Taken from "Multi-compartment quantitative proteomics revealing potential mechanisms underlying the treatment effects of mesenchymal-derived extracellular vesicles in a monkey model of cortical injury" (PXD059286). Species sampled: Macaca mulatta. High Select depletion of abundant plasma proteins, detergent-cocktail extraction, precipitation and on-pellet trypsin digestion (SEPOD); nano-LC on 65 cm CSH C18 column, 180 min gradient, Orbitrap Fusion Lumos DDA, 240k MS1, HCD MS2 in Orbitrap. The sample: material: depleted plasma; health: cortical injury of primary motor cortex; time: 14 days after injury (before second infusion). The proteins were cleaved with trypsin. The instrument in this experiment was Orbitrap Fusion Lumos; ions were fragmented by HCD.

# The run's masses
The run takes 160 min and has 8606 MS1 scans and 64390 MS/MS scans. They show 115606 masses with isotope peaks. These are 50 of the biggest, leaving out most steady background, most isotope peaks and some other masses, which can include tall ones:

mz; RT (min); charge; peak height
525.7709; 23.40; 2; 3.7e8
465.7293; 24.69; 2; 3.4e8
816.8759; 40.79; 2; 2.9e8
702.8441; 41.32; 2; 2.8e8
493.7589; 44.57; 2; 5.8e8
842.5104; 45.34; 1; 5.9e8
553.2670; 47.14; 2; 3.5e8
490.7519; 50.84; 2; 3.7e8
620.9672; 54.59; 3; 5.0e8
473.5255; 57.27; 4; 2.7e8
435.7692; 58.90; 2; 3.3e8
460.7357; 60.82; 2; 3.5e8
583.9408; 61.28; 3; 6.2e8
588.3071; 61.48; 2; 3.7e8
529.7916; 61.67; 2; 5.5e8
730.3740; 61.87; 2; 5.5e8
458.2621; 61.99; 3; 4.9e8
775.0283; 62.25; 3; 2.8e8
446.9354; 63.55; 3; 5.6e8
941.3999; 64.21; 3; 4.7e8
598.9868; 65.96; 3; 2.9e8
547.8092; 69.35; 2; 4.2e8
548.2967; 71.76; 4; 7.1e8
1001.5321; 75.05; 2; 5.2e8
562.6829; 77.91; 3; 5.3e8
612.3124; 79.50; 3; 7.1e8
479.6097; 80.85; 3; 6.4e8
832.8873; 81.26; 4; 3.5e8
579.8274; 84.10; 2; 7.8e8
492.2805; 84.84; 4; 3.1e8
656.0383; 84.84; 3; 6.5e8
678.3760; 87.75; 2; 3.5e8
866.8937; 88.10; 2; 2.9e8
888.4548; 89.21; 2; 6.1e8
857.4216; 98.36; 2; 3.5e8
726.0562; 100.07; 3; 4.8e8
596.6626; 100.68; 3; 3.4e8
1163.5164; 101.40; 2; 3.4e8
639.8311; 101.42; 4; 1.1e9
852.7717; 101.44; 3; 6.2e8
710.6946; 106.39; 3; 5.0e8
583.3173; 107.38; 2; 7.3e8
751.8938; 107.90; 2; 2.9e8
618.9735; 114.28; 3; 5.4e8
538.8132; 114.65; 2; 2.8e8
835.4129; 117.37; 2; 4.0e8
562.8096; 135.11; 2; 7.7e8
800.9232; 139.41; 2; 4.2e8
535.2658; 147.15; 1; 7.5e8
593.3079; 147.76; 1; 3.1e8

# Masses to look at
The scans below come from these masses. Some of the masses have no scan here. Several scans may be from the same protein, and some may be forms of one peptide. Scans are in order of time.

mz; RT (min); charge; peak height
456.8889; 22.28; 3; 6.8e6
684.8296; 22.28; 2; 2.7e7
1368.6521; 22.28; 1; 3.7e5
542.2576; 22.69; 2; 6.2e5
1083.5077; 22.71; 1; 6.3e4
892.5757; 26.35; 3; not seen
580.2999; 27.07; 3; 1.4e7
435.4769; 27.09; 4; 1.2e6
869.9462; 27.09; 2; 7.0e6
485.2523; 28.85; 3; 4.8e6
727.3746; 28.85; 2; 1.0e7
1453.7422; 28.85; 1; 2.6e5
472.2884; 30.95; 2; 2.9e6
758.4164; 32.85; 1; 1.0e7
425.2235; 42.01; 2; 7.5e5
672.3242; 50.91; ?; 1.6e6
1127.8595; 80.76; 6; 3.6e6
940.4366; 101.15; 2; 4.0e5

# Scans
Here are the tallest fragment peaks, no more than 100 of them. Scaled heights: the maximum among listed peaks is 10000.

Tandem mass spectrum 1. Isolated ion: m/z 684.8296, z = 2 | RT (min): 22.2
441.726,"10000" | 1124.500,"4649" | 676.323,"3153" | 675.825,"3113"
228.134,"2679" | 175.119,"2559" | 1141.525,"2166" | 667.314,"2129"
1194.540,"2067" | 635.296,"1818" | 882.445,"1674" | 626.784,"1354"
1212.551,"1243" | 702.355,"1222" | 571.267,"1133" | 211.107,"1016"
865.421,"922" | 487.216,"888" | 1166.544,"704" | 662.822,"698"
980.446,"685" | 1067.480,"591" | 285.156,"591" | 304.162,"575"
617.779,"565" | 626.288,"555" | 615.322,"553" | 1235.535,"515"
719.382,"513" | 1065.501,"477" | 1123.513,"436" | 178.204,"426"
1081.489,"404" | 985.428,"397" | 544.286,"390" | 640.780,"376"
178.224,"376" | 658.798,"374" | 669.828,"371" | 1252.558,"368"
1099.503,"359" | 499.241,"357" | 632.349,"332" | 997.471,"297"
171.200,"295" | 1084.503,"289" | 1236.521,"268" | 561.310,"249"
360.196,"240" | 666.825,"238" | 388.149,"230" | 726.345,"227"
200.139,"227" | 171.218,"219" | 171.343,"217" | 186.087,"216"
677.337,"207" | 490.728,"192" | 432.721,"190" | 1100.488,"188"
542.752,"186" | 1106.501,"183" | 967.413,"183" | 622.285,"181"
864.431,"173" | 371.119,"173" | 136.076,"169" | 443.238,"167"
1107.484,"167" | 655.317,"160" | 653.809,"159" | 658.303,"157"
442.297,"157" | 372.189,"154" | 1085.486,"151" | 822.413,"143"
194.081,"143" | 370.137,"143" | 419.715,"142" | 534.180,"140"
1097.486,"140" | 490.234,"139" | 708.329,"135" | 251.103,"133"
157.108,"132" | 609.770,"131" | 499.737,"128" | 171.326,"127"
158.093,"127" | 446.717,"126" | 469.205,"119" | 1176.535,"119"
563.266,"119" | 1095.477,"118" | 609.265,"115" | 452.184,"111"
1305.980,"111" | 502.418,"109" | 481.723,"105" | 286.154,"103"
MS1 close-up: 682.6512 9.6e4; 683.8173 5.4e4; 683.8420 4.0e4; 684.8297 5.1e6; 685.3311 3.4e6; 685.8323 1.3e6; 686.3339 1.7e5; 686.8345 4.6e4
Candidates:
1. VQGSDYSATRER (confidence 99%)
Source protein: Inter-alpha-trypsin inhibitor heavy chain 4 (EGK_11564, G7ML30)
Marked peaks: Imm-Y = 136.076 | y1-18 = 157.108 | y1-17 = 158.093 | y1 = 175.119 | internal-QG = 186.087 | a2 = 200.139 | b2-17 = 211.107 | b2 = 228.134 | internal-YS = 251.103 | b3 = 285.156 | y2-18 = 286.154 | y2 = 304.162 | y6^2+ = 360.196 | b4 = 372.189 | internal-QGSD = 388.149 | y7-18^2+ = 432.721 | y7^2+ = 441.726 | y3-17 = 443.238 | b5-18 = 469.205 | b5 = 487.216 | y8-18^2+ = 490.234 | y8-17^2+ = 490.728 | y8^2+ = 499.241 | y9^2+ = 542.752 | y4-17 = 544.286 | y4 = 561.310 | y10^2+ = 571.267 | y5-17 = 615.322 | y11-18^2+ = 626.288 | y11-17^2+ = 626.784 | y5 = 632.349 | y11^2+ = 635.296 | parent-18^2+ = 675.825 | parent-17^2+ = 676.323 | y6-17 = 702.355 | y6 = 719.382 | y7-18 = 864.431 | y7-17 = 865.421 | y7 = 882.445 | y8-17 = 980.446 | y8 = 997.471 | b10 = 1065.501 | y9-17 = 1067.480 | y9 = 1084.503 | y10-18 = 1123.513 | y10-17 = 1124.500 | y10 = 1141.525 | a11 = 1166.544 | b11-18 = 1176.535 | b11 = 1194.540 | y11-17 = 1252.558

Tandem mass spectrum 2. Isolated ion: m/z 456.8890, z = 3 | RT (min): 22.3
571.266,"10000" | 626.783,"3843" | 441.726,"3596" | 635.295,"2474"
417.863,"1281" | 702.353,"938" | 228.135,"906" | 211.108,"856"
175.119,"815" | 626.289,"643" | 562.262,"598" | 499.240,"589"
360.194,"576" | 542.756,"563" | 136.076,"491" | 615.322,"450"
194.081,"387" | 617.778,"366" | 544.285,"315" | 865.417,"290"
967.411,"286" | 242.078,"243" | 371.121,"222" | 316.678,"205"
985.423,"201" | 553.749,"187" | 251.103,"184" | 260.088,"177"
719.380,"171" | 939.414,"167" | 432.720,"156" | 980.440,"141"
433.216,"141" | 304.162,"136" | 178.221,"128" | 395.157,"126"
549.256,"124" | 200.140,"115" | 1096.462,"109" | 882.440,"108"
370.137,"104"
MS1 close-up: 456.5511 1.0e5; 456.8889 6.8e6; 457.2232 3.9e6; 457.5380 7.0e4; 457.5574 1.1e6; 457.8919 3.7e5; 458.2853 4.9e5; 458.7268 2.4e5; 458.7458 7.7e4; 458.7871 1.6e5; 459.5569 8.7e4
Same neutral mass as scan 1, at another charge and at about the same time. The peaks in common include that scan's y6, y6^2+, y7, y7^2+, y8^2+, y9^2+, y10^2+ and y11^2+.
Candidates:
1. VQGSDYSATRER (confidence 99%)
Source protein: Inter-alpha-trypsin inhibitor heavy chain 4 (EGK_11564, G7ML30)
Marked peaks: Imm-Y = 136.076 | y1 = 175.119 | a2 = 200.140 | b2-17 = 211.108 | b2 = 228.135 | internal-GSD-18 = 242.078 | internal-YS = 251.103 | internal-GSD = 260.088 | y2 = 304.162 | y5^2+ = 316.678 | y6^2+ = 360.194 | y7-18^2+ = 432.720 | y7-17^2+ = 433.216 | y7^2+ = 441.726 | y8^2+ = 499.240 | y9^2+ = 542.756 | y4-17 = 544.285 | y10-18^2+ = 562.262 | y10^2+ = 571.266 | y5-17 = 615.322 | y11-18^2+ = 626.289 | y11-17^2+ = 626.783 | y11^2+ = 635.295 | y6-17 = 702.353 | y6 = 719.380 | y7-17 = 865.417 | y7 = 882.440 | y8-17 = 980.440

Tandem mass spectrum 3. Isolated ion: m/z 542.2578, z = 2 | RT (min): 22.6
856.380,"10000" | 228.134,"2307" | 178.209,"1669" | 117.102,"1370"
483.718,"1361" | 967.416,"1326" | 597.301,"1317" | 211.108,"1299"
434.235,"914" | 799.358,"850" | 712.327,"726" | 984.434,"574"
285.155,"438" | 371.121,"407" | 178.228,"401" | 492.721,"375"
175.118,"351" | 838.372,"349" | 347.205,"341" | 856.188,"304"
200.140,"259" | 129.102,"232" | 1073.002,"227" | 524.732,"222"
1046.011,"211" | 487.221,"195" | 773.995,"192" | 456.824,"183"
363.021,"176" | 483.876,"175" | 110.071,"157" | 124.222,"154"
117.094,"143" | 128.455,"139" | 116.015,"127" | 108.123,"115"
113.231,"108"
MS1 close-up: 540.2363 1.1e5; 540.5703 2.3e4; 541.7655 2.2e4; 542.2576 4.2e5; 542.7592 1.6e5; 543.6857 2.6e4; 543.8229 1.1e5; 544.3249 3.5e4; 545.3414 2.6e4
Against scan 1, the neutral mass is about 285.14 Da lighter. Shared peaks include scan 1's b2, b3, b5 and y1. Shifted by that mass: scan 1's y5 to 347.205 (y3 here), y6 to 434.235 (y4 here), y7 to 597.301 (y5 here), y8 to 712.327 (y6 here), y9 to 799.358 (y7 here).
Candidates:
1. VQGSDYSATR (confidence 99%)
Source protein: Inter-alpha-trypsin inhibitor heavy chain 4 (EGK_11564, G7ML30)
Marked peaks: y1 = 175.118 | a2 = 200.140 | b2-17 = 211.108 | b2 = 228.134 | b3 = 285.155 | y3 = 347.205 | y4 = 434.235 | y9-18^2+ = 483.718 | b5 = 487.221 | y9^2+ = 492.721 | y5 = 597.301 | y6 = 712.327 | y7 = 799.358 | y8-18 = 838.372 | y8 = 856.380 | y9-17 = 967.416 | y9 = 984.434

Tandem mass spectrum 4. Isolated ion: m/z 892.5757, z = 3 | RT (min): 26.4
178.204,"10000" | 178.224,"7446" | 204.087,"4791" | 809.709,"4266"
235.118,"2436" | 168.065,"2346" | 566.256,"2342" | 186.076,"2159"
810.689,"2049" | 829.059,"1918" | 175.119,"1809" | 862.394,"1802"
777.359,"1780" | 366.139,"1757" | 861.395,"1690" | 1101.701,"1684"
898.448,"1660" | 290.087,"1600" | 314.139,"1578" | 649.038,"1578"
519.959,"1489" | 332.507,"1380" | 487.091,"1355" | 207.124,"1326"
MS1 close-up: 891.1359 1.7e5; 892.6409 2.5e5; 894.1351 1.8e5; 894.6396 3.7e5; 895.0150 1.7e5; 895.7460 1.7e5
Candidates: unidentified

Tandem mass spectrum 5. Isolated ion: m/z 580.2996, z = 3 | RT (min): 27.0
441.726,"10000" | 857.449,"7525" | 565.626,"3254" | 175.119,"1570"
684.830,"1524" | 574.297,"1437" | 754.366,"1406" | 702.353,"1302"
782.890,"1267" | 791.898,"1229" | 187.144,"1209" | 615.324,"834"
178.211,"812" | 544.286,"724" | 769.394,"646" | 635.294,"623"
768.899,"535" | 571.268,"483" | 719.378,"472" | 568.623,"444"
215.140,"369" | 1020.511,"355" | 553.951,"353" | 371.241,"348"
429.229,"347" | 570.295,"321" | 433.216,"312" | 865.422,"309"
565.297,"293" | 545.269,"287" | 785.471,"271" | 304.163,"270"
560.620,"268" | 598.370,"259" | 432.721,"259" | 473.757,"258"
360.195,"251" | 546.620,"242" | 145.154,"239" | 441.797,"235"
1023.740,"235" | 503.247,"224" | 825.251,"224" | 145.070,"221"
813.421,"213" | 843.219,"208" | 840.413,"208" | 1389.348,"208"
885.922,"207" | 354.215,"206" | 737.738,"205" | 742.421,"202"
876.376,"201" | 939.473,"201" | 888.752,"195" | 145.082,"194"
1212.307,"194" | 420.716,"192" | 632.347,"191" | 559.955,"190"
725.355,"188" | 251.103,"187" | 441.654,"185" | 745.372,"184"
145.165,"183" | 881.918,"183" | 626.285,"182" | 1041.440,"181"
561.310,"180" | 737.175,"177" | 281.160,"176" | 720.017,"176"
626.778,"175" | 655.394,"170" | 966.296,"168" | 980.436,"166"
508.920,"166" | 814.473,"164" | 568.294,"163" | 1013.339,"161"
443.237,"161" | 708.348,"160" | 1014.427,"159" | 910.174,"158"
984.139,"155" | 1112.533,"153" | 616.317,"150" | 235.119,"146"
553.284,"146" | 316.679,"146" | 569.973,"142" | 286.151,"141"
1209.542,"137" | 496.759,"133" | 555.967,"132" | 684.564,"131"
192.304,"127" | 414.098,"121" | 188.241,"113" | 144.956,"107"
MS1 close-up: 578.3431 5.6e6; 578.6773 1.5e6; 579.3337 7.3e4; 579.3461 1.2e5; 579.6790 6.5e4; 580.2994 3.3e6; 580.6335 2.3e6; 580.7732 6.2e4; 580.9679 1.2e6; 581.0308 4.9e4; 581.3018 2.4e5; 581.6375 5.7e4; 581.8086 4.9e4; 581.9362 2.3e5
Compared with scan 2, the neutral mass is about 370.23 Da heavier. Recurring here: that scan's y1, y2, y5^2+, y6, y6^2+, y7^2+, y10^2+ and y11^2+. Moved by the same mass: that scan's b2 to 598.370 (b5 here).
Candidates:
1. TLRVQGSDYSATRER (confidence 99%)
Source protein: Inter-alpha-trypsin inhibitor heavy chain 4 (EGK_11564, G7ML30)
Marked peaks: y1 = 175.119 | a2 = 187.144 | b2 = 215.140 | internal-YS = 251.103 | y4^2+ = 281.160 | y2-18 = 286.151 | y2 = 304.163 | y5^2+ = 316.679 | b3-17 = 354.215 | y6^2+ = 360.195 | b3 = 371.241 | b8-17^2+ = 420.716 | b8^2+ = 429.229 | y7-18^2+ = 432.721 | y7-17^2+ = 433.216 | y7^2+ = 441.726 | y3-17 = 443.237 | y13^3+ = 508.920 | y4-17 = 544.286 | b10-18^2+ = 545.269 | y14^3+ = 546.620 | y4 = 561.310 | y10^2+ = 571.268 | parent-18^3+ = 574.297 | b5 = 598.370 | y5-17 = 615.324 | y11-18^2+ = 626.285 | y11-17^2+ = 626.778 | y5 = 632.347 | y11^2+ = 635.294 | b6 = 655.394 | y12^2+ = 684.830 | y6-17 = 702.353 | y6 = 719.378 | b7 = 742.421 | y13-17^2+ = 754.366 | b14^2+ = 782.890 | b8-17 = 840.413 | b8 = 857.449 | y7-17 = 865.422 | y8-17 = 980.436 | b9 = 1020.511

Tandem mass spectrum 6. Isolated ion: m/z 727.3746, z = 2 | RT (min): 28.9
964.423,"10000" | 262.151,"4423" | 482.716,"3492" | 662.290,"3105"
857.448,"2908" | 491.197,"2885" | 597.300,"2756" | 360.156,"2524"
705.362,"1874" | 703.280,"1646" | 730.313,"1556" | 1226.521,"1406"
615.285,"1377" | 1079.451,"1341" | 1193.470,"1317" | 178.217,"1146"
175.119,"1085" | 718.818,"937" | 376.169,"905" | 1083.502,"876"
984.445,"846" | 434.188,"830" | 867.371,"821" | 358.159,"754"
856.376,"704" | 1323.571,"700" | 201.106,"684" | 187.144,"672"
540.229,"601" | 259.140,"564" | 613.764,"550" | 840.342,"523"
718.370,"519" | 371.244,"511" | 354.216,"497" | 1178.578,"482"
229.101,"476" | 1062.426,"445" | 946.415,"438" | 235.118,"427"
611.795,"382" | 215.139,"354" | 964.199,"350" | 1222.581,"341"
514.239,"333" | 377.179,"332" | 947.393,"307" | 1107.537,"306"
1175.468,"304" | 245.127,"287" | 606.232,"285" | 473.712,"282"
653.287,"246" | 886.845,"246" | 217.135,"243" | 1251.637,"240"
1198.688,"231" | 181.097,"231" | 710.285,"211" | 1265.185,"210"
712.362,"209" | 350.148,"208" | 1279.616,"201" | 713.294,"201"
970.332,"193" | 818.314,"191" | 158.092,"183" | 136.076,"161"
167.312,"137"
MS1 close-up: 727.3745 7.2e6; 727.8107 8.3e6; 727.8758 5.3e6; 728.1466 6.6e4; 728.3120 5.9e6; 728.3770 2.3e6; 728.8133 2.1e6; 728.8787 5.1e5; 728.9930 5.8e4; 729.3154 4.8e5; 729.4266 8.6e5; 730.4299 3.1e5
Relative to scan 5, this peptide measures about 285.14 Da lighter. The peaks in common include that scan's b2, b3, b8 and y1.
Candidates:
1. TLRVQGSDYSATR (confidence 99%)
Source protein: Inter-alpha-trypsin inhibitor heavy chain 4 (EGK_11564, G7ML30)
Marked peaks: Imm-Y = 136.076 | y1-17 = 158.092 | y1 = 175.119 | a2 = 187.144 | b2 = 215.139 | y2-17 = 259.140 | b3-17 = 354.216 | b3 = 371.244 | y5 = 597.300 | y11-17^2+ = 611.795 | parent-18^2+ = 718.370 | y8 = 856.376 | b8 = 857.448 | y9 = 984.445 | y10 = 1083.502 | b10 = 1107.537 | b11 = 1178.578 | y11-17 = 1222.581 | a12 = 1251.637 | b12 = 1279.616
Probably co-isolated: MPFDPHDTHDSR, 2+, precursor 727.81. Ions: b2 = 229.101 | y2 = 262.151 | b3 = 376.169 | y3 = 377.179 | b4 = 491.197 | y4 = 514.239 | y5 = 615.285 | y6 = 730.313 | y7 = 867.371 | y8 = 964.423 | y9 = 1079.451 | b10 = 1193.470 | y10 = 1226.521 | y11 = 1323.571

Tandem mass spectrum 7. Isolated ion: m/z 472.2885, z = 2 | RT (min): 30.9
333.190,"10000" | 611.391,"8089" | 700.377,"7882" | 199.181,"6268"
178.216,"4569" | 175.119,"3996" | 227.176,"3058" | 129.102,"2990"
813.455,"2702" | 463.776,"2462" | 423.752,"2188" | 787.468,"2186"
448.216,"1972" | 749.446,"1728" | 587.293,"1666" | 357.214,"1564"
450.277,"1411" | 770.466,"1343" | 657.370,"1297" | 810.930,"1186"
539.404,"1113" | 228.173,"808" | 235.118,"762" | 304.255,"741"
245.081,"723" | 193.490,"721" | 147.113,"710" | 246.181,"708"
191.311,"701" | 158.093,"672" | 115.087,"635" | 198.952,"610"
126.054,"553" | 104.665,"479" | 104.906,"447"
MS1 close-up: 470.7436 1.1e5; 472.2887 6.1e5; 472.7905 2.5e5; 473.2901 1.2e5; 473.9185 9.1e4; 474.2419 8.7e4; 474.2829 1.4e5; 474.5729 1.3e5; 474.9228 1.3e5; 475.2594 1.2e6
Candidates:
1. LLLRDTGR (confidence 90%)
Source protein: Inter-alpha-trypsin inhibitor heavy chain 4 (EGK_11564, G7ML30)
Marked peaks: y1-17 = 158.093 | y1 = 175.119 | a2 = 199.181 | b2 = 227.176 | y3 = 333.190 | y4 = 448.216 | parent-17^2+ = 463.776 | y5-17 = 587.293 | b5 = 611.391 | y6-17 = 700.377 | y7-17 = 813.455

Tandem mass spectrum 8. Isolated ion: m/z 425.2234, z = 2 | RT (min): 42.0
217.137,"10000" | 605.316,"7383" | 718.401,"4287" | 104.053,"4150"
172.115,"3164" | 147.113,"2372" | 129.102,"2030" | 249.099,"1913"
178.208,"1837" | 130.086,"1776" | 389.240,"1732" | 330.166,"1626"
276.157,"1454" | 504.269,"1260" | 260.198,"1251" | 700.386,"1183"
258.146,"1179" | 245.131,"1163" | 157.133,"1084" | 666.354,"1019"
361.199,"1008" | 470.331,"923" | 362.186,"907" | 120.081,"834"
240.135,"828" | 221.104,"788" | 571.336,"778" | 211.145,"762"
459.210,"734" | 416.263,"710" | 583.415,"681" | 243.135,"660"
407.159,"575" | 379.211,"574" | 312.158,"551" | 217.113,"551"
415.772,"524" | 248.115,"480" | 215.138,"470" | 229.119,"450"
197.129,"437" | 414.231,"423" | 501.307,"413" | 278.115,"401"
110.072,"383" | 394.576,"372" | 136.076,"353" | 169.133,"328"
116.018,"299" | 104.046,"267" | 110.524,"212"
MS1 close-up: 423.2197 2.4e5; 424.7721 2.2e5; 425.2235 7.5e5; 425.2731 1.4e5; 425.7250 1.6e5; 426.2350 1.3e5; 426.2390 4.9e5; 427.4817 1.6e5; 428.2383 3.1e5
Candidates:
1. MLTDLEK (confidence 99%)
Source protein: Protein S100 (S100A8, F6QJD8)
Marked peaks: Imm-M = 104.053 | y1-18 = 129.102 | y1-17 = 130.086 | y1 = 147.113 | internal-LT-18 = 197.129 | internal-LT = 215.138 | a2 = 217.137 | internal-DL = 229.119 | internal-LE = 243.135 | b2 = 245.131 | y2-18 = 258.146 | y2 = 276.157 | internal-LTD-18 = 312.158 | internal-LTD = 330.166 | y3 = 389.240 | internal-TDLE = 459.210 | y4 = 504.269 | y5 = 605.316 | y6-18 = 700.386 | y6 = 718.401

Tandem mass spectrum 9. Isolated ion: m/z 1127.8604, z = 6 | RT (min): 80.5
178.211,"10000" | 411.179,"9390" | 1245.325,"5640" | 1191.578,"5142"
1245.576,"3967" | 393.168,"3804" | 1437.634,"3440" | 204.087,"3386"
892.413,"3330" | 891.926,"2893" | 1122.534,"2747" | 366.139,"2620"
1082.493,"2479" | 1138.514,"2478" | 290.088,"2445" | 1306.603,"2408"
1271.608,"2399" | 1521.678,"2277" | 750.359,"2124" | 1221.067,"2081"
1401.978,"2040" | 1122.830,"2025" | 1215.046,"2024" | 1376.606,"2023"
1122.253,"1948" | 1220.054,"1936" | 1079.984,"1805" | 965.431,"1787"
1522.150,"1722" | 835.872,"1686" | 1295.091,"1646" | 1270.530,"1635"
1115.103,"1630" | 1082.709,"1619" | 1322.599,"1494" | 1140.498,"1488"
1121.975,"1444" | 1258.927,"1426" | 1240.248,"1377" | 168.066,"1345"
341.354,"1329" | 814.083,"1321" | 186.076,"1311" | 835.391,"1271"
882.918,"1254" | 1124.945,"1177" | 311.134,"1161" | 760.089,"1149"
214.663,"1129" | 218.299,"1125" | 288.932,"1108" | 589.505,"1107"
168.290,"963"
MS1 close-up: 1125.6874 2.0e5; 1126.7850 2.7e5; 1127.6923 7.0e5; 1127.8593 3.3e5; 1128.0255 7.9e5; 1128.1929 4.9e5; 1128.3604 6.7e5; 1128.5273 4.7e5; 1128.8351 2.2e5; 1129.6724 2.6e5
Candidates: not identified

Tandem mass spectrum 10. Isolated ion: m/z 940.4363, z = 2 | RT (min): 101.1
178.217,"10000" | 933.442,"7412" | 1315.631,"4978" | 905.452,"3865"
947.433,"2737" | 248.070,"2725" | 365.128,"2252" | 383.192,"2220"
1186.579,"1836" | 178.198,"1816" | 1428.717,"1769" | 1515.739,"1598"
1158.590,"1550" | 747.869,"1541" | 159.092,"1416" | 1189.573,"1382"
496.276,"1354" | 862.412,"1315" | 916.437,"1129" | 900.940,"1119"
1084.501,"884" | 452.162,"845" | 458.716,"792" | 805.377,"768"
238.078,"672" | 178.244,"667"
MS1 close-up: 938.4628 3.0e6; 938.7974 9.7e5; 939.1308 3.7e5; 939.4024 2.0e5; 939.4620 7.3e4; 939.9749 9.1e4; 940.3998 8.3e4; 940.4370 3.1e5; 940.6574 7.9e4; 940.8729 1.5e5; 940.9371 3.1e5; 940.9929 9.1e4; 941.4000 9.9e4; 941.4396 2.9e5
Candidates:
1. RLDYQEGAPGVEISC[+57.0215]W (confidence 90%)
Source protein: Inter-alpha-trypsin inhibitor heavy chain 4 (EGK_11564, G7ML30)
Marked peaks: Imm-W = 159.092 | internal-SC[+57.0215] = 248.070 | y2 = 365.128 | internal-PGVE = 383.192 | y3 = 452.162 | b8-17^2+ = 458.716 | internal-PGVEI = 496.276 | b6 = 805.377 | b7 = 862.412 | a8 = 905.452 | b8 = 933.442 | y8 = 947.433 | a11 = 1158.590 | b11 = 1186.579 | b12 = 1315.631 | b13 = 1428.717 | b14 = 1515.739

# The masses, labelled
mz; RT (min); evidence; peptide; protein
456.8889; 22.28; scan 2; VQGSDYSATRER; Inter-alpha-trypsin inhibitor heavy chain 4 (G7ML30)
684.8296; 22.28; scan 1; VQGSDYSATRER; Inter-alpha-trypsin inhibitor heavy chain 4 (G7ML30)
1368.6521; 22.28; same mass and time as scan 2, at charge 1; VQGSDYSATRER; Inter-alpha-trypsin inhibitor heavy chain 4 (G7ML30)
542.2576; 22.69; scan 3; VQGSDYSATR; Inter-alpha-trypsin inhibitor heavy chain 4 (G7ML30)
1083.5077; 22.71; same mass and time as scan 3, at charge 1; VQGSDYSATR; Inter-alpha-trypsin inhibitor heavy chain 4 (G7ML30)
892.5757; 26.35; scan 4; not assigned; -
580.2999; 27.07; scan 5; TLRVQGSDYSATRER; Inter-alpha-trypsin inhibitor heavy chain 4 (G7ML30)
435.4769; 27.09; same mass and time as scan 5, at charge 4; TLRVQGSDYSATRER; Inter-alpha-trypsin inhibitor heavy chain 4 (G7ML30)
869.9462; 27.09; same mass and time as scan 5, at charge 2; TLRVQGSDYSATRER; Inter-alpha-trypsin inhibitor heavy chain 4 (G7ML30)
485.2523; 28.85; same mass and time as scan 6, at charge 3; TLRVQGSDYSATR; Inter-alpha-trypsin inhibitor heavy chain 4 (G7ML30)
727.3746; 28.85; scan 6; TLRVQGSDYSATR; Inter-alpha-trypsin inhibitor heavy chain 4 (G7ML30)
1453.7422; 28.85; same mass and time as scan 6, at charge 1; TLRVQGSDYSATR; Inter-alpha-trypsin inhibitor heavy chain 4 (G7ML30)
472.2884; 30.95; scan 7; LLLRDTGR; Inter-alpha-trypsin inhibitor heavy chain 4 (G7ML30)
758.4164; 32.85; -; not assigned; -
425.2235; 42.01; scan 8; MLTDLEK; S100A8
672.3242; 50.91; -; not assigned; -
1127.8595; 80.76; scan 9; not assigned; -
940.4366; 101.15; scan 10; RLDYQEGAPGVEISC[+57.0215]W; Inter-alpha-trypsin inhibitor heavy chain 4 (G7ML30)

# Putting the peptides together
- Scans 1, 2, 3, 5, 6, 7 and 10: 6 peptides of Inter-alpha-trypsin inhibitor heavy chain 4 (EGK_11564, G7ML30). These scans cover residues 860-867 and 897-927 of its 931 residues.